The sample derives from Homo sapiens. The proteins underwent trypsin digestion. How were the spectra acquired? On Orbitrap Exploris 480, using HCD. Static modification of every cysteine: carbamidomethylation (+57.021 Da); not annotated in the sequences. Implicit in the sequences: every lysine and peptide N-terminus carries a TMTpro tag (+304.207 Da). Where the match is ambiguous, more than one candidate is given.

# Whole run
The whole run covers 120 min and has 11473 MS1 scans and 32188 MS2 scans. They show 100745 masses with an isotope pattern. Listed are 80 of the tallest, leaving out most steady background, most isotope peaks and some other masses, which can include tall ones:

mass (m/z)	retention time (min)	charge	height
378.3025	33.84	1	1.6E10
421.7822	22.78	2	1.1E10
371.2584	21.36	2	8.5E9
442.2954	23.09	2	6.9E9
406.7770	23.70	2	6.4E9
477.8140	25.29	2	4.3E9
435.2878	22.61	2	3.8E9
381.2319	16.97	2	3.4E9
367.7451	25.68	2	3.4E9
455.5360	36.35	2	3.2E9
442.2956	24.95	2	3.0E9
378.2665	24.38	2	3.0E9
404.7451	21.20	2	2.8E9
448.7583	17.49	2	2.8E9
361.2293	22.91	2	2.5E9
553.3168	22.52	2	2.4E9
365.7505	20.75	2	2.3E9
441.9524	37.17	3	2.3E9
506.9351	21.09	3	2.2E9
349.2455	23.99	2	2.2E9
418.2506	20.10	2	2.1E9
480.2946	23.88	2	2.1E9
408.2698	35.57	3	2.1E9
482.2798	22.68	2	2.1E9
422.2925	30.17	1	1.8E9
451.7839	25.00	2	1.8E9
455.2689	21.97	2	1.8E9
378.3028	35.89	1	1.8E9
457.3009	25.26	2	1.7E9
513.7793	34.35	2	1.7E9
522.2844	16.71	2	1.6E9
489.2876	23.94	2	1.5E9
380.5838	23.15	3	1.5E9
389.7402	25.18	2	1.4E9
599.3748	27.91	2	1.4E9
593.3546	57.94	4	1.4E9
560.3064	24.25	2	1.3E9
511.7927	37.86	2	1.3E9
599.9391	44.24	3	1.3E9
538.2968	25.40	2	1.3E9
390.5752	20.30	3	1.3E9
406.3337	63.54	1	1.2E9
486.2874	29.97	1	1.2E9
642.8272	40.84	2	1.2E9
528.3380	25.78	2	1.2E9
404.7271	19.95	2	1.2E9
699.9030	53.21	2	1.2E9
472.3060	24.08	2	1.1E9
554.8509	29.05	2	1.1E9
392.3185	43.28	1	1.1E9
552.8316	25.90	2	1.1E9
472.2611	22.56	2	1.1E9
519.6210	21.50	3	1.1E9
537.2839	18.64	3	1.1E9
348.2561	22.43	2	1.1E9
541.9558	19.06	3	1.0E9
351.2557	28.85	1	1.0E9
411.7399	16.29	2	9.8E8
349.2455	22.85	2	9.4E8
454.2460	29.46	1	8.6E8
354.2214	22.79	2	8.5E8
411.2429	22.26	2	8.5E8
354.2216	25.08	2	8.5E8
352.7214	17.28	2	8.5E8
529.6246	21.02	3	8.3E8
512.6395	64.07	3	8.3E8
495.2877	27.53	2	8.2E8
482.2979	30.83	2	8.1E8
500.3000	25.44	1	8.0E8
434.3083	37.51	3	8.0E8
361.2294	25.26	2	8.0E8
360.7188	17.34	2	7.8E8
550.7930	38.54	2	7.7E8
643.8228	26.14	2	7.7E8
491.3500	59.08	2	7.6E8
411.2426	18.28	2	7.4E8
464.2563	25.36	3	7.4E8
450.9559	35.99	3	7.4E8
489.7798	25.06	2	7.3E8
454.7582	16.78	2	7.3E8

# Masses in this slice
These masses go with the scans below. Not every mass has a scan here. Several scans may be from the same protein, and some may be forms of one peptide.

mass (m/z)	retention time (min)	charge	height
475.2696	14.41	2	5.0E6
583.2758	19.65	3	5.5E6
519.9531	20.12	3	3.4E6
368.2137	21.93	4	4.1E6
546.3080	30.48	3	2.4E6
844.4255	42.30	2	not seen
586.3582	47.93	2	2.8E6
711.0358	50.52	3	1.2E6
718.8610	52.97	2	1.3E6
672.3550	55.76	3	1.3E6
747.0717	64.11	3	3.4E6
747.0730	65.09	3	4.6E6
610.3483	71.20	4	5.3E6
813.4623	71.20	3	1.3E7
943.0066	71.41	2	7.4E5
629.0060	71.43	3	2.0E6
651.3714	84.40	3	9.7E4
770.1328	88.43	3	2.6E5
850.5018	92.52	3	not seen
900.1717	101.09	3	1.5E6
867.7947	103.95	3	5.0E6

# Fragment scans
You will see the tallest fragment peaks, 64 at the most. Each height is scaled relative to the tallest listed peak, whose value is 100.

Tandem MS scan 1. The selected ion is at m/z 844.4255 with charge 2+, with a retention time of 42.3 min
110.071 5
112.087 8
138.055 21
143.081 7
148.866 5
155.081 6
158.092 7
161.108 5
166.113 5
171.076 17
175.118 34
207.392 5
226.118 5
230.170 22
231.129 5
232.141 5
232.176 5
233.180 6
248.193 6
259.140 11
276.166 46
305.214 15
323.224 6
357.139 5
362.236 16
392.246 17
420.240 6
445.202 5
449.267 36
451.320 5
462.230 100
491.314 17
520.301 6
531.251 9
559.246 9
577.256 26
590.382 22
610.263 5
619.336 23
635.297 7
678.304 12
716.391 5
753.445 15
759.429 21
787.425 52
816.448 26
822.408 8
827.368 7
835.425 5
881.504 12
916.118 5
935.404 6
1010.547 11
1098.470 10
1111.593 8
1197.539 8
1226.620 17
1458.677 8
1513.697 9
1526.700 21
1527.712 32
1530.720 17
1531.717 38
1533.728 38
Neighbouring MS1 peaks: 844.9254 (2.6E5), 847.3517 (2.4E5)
Rank 1: SVVYQETN[+0.9840]GETR, probability 99%
Identified fragments: imm. R-NH3 (112.087), y1-NH3+ (158.092), y1+ (175.118), y2-NH3+ (259.140), y2+ (276.166), intact tag (305.214), b1+ (392.246), y4-NH3+ (445.202), y4+ (462.230), b2+ (491.314), y5-H2O+ (559.246), y5+ (577.256), b3+ (590.382), y6+ (678.304), b4+ (753.445), precursor-H2O++ (835.425), b5+ (881.504), y8+ (935.404), b6+ (1010.547), y9+ (1098.470), b7+ (1111.593), y10+ (1197.539), b8+ (1226.620)

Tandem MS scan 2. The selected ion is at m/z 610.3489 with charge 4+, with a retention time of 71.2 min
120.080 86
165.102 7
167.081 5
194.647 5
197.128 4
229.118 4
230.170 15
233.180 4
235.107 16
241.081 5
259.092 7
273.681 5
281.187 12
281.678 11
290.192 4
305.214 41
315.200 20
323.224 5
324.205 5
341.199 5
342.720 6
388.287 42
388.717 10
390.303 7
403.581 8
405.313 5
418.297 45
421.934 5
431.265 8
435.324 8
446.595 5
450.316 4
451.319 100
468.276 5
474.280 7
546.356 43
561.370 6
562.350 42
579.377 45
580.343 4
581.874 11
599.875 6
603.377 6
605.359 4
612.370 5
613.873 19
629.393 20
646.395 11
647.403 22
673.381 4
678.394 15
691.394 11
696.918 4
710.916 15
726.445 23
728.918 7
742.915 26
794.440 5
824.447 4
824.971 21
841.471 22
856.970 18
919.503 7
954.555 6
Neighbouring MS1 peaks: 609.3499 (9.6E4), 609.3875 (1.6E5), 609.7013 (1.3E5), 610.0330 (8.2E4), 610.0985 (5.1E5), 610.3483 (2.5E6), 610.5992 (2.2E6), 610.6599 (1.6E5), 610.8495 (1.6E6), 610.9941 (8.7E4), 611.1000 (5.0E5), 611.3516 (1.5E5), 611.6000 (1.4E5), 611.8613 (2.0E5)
Rank 1: LQTM[+15.9949]KEELDFQK, probability 99%
Identified fragments: imm. F (120.080), internal-LD (229.118), internal-EE-H2O (241.081), internal-EE (259.092), y2-NH3++ (281.678), y2++ (290.192), intact tag (305.214), a1+ (390.303), b1+ (418.297), y1+ (451.319), b2+ (546.356), y2-H2O+ (561.370), y2-NH3+ (562.350), y2+ (579.377), internal-M[+15.9949]K (580.343), b5-NH3++ (605.359), b5++ (613.873), b3-H2O+ (629.393), b3+ (647.403), internal-KEE-H2O (673.381), b6++ (678.394), internal-KEE (691.394), y3+ (726.445), b7++ (742.915), b4+ (794.440), y4-NH3+ (824.447), y4+ (841.471), b9++ (856.970), y5+ (954.555)

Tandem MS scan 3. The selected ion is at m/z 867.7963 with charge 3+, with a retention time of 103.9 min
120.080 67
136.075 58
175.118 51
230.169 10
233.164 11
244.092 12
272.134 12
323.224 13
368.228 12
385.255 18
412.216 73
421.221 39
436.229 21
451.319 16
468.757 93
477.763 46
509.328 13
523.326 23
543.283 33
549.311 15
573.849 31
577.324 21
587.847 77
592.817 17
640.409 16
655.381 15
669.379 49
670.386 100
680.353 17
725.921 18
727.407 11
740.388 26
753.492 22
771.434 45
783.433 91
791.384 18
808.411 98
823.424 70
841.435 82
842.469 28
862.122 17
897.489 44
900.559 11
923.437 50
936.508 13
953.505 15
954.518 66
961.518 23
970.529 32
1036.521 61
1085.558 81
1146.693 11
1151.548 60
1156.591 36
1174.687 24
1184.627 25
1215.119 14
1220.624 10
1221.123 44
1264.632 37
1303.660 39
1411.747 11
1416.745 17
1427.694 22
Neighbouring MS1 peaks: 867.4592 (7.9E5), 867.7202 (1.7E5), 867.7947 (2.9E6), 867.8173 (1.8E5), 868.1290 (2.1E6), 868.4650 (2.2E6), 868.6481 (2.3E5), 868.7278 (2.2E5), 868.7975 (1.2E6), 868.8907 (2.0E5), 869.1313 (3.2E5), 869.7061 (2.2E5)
Rank 1: RPVLFQEYLDIDQMIFNR, probability 99%
Identified fragments: imm. F (120.080), imm. Y (136.075), y1+ (175.118), internal-DQ (244.092), y2-NH3+ (272.134), y3+ (436.229), b6++ (523.326), y4+ (549.311), b7++ (587.847), b3-NH3+ (640.409), b8++ (669.379), y5+ (680.353), b9++ (725.921), b4-NH3+ (753.492), b10++ (783.433), y6-NH3+ (791.384), y6+ (808.411), precursor-NH3+++ (862.122), b12++ (897.489), b5-NH3+ (900.559), y7+ (923.437), b13++ (961.518), y8+ (1036.521), a7+ (1146.693), y9+ (1151.548), b7+ (1174.687), y10+ (1264.632), y11+ (1427.694)

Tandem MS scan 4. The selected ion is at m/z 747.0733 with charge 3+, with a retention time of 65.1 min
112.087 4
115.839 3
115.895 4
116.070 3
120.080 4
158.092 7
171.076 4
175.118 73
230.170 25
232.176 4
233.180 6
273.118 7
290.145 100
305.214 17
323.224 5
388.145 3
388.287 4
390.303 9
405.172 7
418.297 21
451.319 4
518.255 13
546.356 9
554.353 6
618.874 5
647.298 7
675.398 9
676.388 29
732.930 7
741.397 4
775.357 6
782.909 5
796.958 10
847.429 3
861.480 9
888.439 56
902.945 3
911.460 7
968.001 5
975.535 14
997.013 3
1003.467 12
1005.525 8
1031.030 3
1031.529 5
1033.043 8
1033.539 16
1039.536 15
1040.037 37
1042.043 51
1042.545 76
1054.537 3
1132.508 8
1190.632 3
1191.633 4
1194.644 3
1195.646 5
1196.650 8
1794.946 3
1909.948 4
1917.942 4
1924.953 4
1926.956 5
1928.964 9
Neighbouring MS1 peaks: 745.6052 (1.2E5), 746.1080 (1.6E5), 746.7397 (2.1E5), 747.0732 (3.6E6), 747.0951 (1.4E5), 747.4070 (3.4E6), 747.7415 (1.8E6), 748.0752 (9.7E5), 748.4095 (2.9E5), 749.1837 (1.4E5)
Rank 1: LQEKEDLQELN[+0.9840]DR, probability 99%
Identified fragments: imm. R-NH3 (112.087), y1-NH3+ (158.092), y1+ (175.118), y2-NH3+ (273.118), y2+ (290.145), intact tag (305.214), y3-NH3+ (388.145), a1+ (390.303), y3+ (405.172), b1+ (418.297), y4+ (518.255), b2+ (546.356), b4++ (554.353), b5++ (618.874), y5+ (647.298), b3+ (675.398), b6++ (676.388), b7++ (732.930), precursor-NH3+++ (741.397), y6+ (775.357), y10++ (782.909), b8++ (796.958), y11++ (847.429), b9++ (861.480), y7+ (888.439), y12-NH3++ (902.945), y12++ (911.460), b11++ (975.535), y8+ (1003.467), b12++ (1033.043), b12++ isotope (1033.539), y9+ (1132.508)

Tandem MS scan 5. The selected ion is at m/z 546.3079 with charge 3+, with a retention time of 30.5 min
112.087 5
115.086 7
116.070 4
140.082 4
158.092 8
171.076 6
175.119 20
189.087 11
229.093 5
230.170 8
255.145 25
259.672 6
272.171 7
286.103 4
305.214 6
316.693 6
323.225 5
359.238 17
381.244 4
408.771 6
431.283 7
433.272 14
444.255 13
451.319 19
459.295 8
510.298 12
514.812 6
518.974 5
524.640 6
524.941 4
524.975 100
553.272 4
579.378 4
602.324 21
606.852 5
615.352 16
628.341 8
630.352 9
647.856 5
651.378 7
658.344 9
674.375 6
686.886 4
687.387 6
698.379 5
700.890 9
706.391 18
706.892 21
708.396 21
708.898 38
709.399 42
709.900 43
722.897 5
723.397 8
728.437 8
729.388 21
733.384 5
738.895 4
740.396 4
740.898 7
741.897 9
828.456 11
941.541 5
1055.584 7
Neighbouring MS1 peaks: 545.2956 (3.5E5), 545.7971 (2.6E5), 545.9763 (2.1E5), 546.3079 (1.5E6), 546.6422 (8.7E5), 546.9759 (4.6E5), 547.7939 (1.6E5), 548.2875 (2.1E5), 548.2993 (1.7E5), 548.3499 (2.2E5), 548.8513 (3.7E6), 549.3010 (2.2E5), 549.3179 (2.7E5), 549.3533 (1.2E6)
Rank 1: GRNLVTM[+15.9949]TTAPR, probability 99%
Identified fragments: imm. R-NH3 (112.087), y1-NH3+ (158.092), y1+ (175.119), y2-NH3+ (255.145), b2++ (259.672), y2+ (272.171), intact tag (305.214), b3++ (316.693), y4+ (444.255), precursor-CH4SO+++ (524.975), b3-NH3+ (615.352), y6-CH4SO+ (628.341), b9++ (647.856), b10-H2O++ (674.375), b11-H2O++ (722.897), b11-H2O++ isotope (723.397), b4-NH3+ (728.437), y7-CH4SO+ (729.388), y8-CH4SO+ (828.456), y9-CH4SO+ (941.541), y10-CH4SO+ (1055.584)

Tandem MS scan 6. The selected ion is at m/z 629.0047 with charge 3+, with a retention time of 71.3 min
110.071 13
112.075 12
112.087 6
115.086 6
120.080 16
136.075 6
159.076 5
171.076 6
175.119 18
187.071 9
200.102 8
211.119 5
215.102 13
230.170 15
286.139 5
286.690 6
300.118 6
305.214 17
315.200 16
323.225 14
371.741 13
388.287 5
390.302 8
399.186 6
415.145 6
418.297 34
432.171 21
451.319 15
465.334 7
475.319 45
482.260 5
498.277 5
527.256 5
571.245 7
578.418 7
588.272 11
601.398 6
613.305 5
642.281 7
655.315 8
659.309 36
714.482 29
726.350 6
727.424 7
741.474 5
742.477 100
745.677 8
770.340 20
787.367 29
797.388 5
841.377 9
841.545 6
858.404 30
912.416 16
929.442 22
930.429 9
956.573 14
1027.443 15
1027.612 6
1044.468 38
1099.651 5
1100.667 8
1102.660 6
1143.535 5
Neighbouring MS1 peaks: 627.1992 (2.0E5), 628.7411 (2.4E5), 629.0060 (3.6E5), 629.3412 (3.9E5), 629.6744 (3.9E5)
Rank 1: LGPGLVDAAQARPSDN, probability 99%
Identified fragments: imm. R-NH3 (112.087), internal-DA-CO (159.076), internal-DA (187.071), internal-AQ (200.102), internal-VD (215.102), internal-VDA (286.139), internal-PSD (300.118), intact tag (305.214), a1+ (390.302), y4-NH3+ (415.145), b1+ (418.297), y4+ (432.171), b2+ (475.319), internal-PGLVD (482.260), y5-NH3+ (571.245), y5+ (588.272), y6-NH3+ (642.281), y6+ (659.309), a5+ (714.482), b12++ (727.424), b5+ (742.477), y7-NH3+ (770.340), y7+ (787.367), y8-NH3+ (841.377), b6+ (841.545), y8+ (858.404), y9-NH3+ (912.416), y9+ (929.442), b7+ (956.573), y10-NH3+ (1027.443), b8+ (1027.612), y10+ (1044.468), y11+ (1143.535)

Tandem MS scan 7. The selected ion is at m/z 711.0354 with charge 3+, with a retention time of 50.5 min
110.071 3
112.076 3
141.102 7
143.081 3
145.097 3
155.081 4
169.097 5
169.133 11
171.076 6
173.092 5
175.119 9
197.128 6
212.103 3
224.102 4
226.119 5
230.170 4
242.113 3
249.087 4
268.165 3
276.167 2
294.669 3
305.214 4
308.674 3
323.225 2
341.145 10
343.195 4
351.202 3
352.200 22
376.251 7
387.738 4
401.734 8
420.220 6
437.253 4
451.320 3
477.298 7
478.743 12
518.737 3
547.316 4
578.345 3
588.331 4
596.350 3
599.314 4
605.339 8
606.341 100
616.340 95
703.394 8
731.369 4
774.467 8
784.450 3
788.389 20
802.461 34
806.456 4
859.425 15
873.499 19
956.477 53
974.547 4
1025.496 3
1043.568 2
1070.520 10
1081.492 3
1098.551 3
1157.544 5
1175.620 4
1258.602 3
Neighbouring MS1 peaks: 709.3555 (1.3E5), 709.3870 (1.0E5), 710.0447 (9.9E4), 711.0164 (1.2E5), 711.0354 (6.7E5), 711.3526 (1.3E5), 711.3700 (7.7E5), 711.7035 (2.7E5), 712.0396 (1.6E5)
Rank 1: ATEPVATSNPAGDPVGSTR, probability 99%
Identified fragments: internal-PA-CO (141.102), internal-AT-CO (145.097), internal-AT-H2O (155.081), internal-PA (169.097), internal-PV-CO (169.133), internal-AT (173.092), y1+ (175.119), internal-PV (197.128), internal-NP (212.103), internal-PAG (226.119), internal-PVA (268.165), y2+ (276.167), intact tag (305.214), y6++ (308.674), internal-PAGD (341.145), b1+ (376.251), y4+ (420.220), b2+ (477.298), y10++ (478.743), a3+ (578.345), b3-H2O+ (588.331), y6-NH3+ (599.314), b3+ (606.341), y6+ (616.340), b4+ (703.394), y7+ (731.369), a5+ (774.467), b5-H2O+ (784.450), y8+ (788.389), b5+ (802.461), y9+ (859.425), b6+ (873.499), y10+ (956.477), b7+ (974.547), b8-H2O+ (1043.568), y11+ (1070.520), y12+ (1157.544), b9+ (1175.620), y13+ (1258.602)

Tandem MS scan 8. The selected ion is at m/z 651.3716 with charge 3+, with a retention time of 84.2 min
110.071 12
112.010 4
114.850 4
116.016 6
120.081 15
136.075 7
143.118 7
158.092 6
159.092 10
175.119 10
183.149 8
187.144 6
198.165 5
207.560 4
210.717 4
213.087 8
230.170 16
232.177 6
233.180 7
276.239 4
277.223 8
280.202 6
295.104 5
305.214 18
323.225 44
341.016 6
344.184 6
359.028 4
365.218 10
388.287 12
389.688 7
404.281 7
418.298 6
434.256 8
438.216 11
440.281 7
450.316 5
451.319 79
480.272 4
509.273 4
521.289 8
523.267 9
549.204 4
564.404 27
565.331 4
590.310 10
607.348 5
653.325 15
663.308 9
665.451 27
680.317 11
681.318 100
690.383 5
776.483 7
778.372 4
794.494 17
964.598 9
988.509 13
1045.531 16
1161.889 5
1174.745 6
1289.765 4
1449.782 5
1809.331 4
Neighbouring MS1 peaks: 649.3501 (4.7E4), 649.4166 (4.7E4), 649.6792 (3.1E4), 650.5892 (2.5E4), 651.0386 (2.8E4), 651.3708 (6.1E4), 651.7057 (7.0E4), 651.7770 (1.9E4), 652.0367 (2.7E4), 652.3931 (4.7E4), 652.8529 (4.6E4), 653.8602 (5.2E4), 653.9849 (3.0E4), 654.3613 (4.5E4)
Rank 1: ESCPPLGLETLK, probability 99%
Identified fragments: intact tag (305.214), internal-LET (344.184), internal-PPLG (365.218), b1+ (434.256), y1+ (451.319), b2+ (521.289), y2+ (564.404), internal-PPLGLE (607.348), a3+ (653.325), b3-H2O+ (663.308), y3+ (665.451), b3+ (681.318), y4-H2O+ (776.483), b4+ (778.372), y4+ (794.494), y6+ (964.598), b6+ (988.509), b7+ (1045.531), y8+ (1174.745)

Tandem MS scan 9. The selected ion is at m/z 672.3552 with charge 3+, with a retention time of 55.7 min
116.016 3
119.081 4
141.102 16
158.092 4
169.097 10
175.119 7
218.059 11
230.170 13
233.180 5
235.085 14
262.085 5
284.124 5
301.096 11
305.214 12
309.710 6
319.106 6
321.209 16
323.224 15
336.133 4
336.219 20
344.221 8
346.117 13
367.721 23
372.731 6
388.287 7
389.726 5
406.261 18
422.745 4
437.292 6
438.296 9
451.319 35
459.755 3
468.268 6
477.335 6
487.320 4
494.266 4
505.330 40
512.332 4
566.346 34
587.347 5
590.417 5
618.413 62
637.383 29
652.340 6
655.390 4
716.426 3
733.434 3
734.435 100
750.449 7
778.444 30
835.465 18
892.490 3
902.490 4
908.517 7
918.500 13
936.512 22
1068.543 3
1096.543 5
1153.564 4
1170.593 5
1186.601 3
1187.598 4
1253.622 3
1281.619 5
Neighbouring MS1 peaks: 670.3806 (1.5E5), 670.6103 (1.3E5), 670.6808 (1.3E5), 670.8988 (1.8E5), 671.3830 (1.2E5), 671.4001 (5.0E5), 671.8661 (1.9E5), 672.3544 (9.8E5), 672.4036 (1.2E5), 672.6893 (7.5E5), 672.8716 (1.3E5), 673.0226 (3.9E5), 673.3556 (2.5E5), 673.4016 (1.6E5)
Rank 1: TVLCGTCGQPADK, probability 99%
Identified fragments: internal-PA-CO (141.102), internal-PA (169.097), internal-CG (218.059), internal-TC (262.085), internal-PAD (284.124), internal-CGT-H2O (301.096), intact tag (305.214), internal-CGT (319.106), internal-CGQ (346.117), y4++ (367.721), b1+ (406.261), y5-H2O++ (422.745), y1+ (451.319), a2+ (477.335), b2-H2O+ (487.320), b2+ (505.330), y2+ (566.346), a3+ (590.417), b3+ (618.413), y3+ (637.383), y4-H2O+ (716.426), y4+ (734.435), a4+ (750.449), b4+ (778.444), b5+ (835.465), y6-NH3+ (902.490), a6+ (908.517), b6-H2O+ (918.500), b6+ (936.512), a7+ (1068.543), b7+ (1096.543), b8+ (1153.564), a9+ (1253.622), b9+ (1281.619)

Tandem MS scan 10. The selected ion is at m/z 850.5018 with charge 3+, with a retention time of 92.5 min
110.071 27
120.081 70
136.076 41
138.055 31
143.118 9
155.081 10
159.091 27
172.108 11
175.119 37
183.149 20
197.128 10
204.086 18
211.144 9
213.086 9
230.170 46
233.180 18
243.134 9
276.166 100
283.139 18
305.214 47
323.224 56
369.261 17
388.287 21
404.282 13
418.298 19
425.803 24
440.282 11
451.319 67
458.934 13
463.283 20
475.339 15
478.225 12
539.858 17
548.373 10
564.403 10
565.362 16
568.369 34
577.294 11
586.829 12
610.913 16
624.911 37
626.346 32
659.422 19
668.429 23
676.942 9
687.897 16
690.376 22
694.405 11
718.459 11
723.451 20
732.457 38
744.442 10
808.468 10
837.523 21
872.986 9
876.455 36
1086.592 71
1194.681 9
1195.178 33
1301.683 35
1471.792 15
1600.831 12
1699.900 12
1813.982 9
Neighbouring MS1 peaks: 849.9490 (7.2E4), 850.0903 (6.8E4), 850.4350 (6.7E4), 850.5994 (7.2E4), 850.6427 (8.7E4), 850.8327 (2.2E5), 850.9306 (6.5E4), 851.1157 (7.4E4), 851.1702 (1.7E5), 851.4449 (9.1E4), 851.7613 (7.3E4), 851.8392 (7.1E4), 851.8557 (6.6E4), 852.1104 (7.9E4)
Rank 1: KIVEGISQPIWLVSDTR, probability 99%
Identified fragments: imm. W (159.091), y1+ (175.119), internal-PI-CO (183.149), internal-PI (211.144), y2+ (276.166), intact tag (305.214), b1++ (369.261), b2++ (425.803), b3++ (475.339), y4+ (478.225), b4++ (539.858), b5++ (568.369), y5+ (577.294), b6++ (624.911), b7-H2O++ (659.422), b7++ (668.429), y6+ (690.376), b8-H2O++ (723.451), b8++ (732.457), b10++ (837.523), y7+ (876.455), y9+ (1086.592), y11+ (1301.683), y13+ (1471.792), y14+ (1600.831), y15+ (1699.900)

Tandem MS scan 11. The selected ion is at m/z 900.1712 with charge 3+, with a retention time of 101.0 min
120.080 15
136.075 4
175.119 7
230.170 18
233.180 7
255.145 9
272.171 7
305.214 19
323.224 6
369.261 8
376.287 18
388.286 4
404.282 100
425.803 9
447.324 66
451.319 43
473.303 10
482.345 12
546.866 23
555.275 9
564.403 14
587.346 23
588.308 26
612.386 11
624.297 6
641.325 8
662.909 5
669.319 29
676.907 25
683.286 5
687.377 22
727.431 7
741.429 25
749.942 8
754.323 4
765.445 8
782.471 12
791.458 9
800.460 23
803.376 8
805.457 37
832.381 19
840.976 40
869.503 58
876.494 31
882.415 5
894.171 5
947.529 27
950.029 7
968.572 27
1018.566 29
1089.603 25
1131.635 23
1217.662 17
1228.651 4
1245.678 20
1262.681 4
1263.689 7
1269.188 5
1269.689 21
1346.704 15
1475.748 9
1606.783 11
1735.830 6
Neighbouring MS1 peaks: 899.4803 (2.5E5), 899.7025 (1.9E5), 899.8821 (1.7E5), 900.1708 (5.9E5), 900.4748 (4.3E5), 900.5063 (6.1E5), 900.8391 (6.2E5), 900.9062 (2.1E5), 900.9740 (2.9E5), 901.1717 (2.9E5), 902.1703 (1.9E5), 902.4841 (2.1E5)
Rank 1: KLLEMEEQAAFLVGSATPR, probability 99%
Identified fragments: imm. F (120.080), y1+ (175.119), y2-NH3+ (255.145), y2+ (272.171), intact tag (305.214), b1++ (369.261), b2++ (425.803), b3++ (482.345), b4++ (546.866), y6+ (588.308), b5++ (612.386), b6++ (676.907), y7+ (687.377), b7++ (741.429), y8+ (800.460), b8++ (805.457), b9++ (840.976), b10++ (876.494), precursor-H2O+++ (894.171), y9+ (947.529), b11++ (950.029), y10+ (1018.566), y11+ (1089.603), y12+ (1217.662), y13+ (1346.704), y14+ (1475.748), y15+ (1606.783), y16+ (1735.830)

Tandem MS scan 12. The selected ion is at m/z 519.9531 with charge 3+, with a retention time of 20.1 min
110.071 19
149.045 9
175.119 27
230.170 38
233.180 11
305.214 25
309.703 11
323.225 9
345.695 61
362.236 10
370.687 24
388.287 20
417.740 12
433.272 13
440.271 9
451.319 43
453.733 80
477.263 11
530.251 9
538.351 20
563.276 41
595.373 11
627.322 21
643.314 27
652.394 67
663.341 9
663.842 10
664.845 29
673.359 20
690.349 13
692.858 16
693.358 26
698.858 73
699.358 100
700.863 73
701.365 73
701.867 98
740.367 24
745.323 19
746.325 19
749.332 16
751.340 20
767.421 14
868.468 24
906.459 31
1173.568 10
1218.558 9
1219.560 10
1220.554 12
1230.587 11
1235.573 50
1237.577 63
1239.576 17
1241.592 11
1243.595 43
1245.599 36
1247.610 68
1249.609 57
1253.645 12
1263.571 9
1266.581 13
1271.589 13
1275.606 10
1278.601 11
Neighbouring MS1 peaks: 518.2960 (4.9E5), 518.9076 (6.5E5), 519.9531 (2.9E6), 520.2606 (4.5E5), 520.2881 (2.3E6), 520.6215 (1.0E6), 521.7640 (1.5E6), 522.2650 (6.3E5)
Rank 1: GRGDTDGGSK, probability 99%
Identified fragments: intact tag (305.214), b4++ (345.695), b1+ (362.236), y1+ (451.319), b6++ (453.733), y2+ (538.351), y3+ (595.373), y4+ (652.394), b4-NH3+ (673.359), y5+ (767.421), y6+ (868.468), b6+ (906.459)

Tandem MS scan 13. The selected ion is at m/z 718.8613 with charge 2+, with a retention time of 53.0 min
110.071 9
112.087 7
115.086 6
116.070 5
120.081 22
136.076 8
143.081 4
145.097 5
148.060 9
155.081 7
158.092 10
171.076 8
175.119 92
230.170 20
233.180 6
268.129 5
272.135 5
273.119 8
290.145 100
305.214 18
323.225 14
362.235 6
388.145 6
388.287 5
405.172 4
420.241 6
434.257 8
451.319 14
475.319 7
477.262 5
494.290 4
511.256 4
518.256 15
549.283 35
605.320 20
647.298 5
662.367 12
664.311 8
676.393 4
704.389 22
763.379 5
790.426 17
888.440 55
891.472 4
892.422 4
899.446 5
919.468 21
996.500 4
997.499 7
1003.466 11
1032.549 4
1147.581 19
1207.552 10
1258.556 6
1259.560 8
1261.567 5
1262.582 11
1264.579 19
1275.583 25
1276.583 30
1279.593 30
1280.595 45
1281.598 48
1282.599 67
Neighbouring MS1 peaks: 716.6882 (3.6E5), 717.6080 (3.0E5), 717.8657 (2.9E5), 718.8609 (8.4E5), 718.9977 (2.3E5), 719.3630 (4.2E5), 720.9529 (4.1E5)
Relative to scan 4, this peptide measures about 802.49 Da lighter. Shared peaks include scan 4's y1+, y2+, y3+, y4+, y5+, y7+ and y8+.
Rank 1: EDLQELN[+0.9840]DR, probability 99%
Identified fragments: imm. R-NH3 (112.087), y1-NH3+ (158.092), y1+ (175.119), y2-H2O+ (272.135), y2-NH3+ (273.119), y2+ (290.145), intact tag (305.214), y3-NH3+ (388.145), y3+ (405.172), b1+ (434.257), y4+ (518.256), b2+ (549.283), y5+ (647.298), b3+ (662.367), b4+ (790.426), y7+ (888.440), a5+ (891.472), b5+ (919.468), y8+ (1003.466), b6+ (1032.549), b7+ (1147.581)

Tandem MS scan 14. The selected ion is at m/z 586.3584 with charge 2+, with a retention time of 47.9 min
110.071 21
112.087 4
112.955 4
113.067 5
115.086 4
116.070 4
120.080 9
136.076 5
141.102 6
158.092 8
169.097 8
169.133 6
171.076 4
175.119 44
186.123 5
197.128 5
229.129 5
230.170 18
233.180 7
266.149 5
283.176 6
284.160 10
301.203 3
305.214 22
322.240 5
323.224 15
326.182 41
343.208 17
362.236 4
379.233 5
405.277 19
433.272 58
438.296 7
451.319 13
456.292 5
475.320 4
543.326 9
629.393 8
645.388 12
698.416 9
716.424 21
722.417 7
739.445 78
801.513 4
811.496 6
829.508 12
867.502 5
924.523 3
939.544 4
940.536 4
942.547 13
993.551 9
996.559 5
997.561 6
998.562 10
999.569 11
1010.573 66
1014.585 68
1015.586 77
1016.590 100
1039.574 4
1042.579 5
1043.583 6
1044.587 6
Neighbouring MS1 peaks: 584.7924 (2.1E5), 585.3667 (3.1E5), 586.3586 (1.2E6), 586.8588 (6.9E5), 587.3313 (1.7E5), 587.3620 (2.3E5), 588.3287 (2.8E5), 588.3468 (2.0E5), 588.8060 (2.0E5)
Rank 1: QPVSLPAR, probability 99%
Identified fragments: imm. R-NH3 (112.087), y1-NH3+ (158.092), y1+ (175.119), y2-NH3+ (229.129), internal-PVS-H2O (266.149), internal-PVS (284.160), intact tag (305.214), y3-NH3+ (326.182), y3+ (343.208), a1+ (405.277), b1+ (433.272), y4+ (456.292), y5+ (543.326), b3+ (629.393), b4-H2O+ (698.416), b4+ (716.424), y7-NH3+ (722.417), y7+ (739.445), a5+ (801.513), b5-H2O+ (811.496), b5+ (829.508)

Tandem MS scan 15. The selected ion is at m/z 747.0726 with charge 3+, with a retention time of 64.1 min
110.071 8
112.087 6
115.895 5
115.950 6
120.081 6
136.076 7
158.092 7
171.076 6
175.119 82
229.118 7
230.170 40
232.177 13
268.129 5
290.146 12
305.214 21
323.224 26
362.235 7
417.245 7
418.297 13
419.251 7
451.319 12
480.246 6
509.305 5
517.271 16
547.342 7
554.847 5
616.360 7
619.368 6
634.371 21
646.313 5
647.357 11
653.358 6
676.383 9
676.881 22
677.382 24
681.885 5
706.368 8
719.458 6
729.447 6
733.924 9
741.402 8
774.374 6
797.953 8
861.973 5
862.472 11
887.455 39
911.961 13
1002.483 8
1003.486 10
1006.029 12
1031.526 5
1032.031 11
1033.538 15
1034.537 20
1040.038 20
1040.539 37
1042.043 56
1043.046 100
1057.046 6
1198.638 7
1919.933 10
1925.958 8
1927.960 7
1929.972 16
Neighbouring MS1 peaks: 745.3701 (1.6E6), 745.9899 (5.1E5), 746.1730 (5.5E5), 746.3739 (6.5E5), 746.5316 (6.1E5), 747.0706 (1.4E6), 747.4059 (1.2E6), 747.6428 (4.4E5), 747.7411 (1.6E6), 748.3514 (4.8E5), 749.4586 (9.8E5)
The same precursor as scan 4. A modification may sit on another residue here, which would move the fragments between the two sites. Shared peaks include that scan's b1+, y1+ and y2+.
Rank 1: LQ[+0.9840]EKEDLQELNDR, probability 99%
Identified fragments: imm. R-NH3 (112.087), y1-NH3+ (158.092), y1+ (175.119), y2+ (290.146), intact tag (305.214), b1+ (418.297), y4+ (517.271), b2+ (547.342), b4++ (554.847), b5++ (619.368), y5+ (646.313), b3+ (676.383), b6++ (676.881), internal-KED (677.382), precursor-NH3+++ (741.402), y6+ (774.374), b9++ (861.973), y7+ (887.455), y8+ (1002.483), y8+ isotope (1003.486)

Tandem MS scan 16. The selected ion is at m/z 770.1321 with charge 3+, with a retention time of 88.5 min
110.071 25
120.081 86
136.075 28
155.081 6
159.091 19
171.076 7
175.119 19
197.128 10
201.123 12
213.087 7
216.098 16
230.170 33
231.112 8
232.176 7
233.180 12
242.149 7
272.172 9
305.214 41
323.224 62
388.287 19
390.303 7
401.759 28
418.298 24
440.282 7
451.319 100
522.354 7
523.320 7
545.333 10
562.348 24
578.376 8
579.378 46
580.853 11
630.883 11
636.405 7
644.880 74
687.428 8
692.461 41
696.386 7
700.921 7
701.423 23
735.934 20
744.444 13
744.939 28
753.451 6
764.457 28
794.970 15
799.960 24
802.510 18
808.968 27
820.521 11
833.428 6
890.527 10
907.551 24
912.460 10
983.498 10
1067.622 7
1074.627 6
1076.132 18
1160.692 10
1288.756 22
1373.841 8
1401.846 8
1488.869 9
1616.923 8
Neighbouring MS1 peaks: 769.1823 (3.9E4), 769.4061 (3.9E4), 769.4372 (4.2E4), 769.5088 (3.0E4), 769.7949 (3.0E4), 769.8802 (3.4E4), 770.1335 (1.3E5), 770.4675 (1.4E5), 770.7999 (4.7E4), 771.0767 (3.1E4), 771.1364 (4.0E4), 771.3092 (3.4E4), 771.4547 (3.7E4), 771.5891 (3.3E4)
Rank 1: IRIDSLSAQLSQLQK, probability 99%
Identified fragments: internal-SL (201.123), internal-SQ (216.098), internal-QL (242.149), intact tag (305.214), a1+ (390.303), b4++ (401.759), b1+ (418.298), y1+ (451.319), b7++ (545.333), y2-NH3+ (562.348), y2+ (579.378), b8++ (580.853), b9++ (644.880), y3+ (692.461), b10++ (701.423), b11-H2O++ (735.934), b11++ (744.939), precursor-NH3+++ (764.457), b12-H2O++ (799.960), b4+ (802.510), b12++ (808.968), y4+ (820.521), y5-NH3+ (890.527), y5+ (907.551), b8+ (1160.692), b9+ (1288.756), a10+ (1373.841), b10+ (1401.846), b11+ (1488.869), b12+ (1616.923)

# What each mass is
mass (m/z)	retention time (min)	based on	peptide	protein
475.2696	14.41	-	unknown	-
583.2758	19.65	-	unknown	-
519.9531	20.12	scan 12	GRGDTDGGSK	INF2
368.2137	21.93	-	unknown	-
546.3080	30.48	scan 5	GRNLVTM[+15.9949]TTAPR	AOC3
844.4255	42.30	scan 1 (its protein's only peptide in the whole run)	SVVYQETN[+0.9840]GETR	PRPSAP1 (rests on one peptide)
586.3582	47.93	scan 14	QPVSLPAR	CPXM2
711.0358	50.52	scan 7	ATEPVATSNPAGDPVGSTR	INF2
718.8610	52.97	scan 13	EDLQELN[+0.9840]DR	LMNA
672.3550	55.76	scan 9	TVLCGTCGQPADK	LMNA
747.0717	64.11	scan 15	LQ[+0.9840]EKEDLQELNDR	LMNA
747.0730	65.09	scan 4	LQEKEDLQELN[+0.9840]DR	LMNA
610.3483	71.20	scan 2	LQTM[+15.9949]KEELDFQK	LMNA
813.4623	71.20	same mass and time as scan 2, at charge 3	LQTM[+15.9949]KEELDFQK	LMNA
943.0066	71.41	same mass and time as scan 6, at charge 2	LGPGLVDAAQARPSDN	AOC3
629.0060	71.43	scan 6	LGPGLVDAAQARPSDN	AOC3
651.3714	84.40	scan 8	ESCPPLGLETLK	CPXM2
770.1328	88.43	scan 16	IRIDSLSAQLSQLQK	LMNA
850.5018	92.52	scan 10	KIVEGISQPIWLVSDTR	PMVK
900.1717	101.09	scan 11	KLLEMEEQAAFLVGSATPR	AOC3
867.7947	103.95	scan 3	RPVLFQEYLDIDQMIFNR	AOC3

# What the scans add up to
- Scans 2, 4, 9, 13, 15 and 16: 5 peptides of Prelamin-A/C (LMNA, P02545). These scans cover residues 29-41, 197-208, 297-311 and 585-597 of its 664 residues.
- Scans 3, 5, 6 and 11: 4 peptides of Amine oxidase [copper-containing] 3 (AOC3, Q16853). These scans cover residues 79-94, 169-186, 205-216 and 567-585 of its 763 residues.
- Scans 7 and 12: 2 peptides of Inverted formin-2 (INF2, Q27J81). These scans cover residues 992-1001 and 1010-1028 of its 1249 residues.
- Scans 8 and 14: 2 peptides of Inactive carboxypeptidase-like protein X2 (CPXM2, Q8N436). These scans cover residues 134-145 and 736-743 of its 756 residues.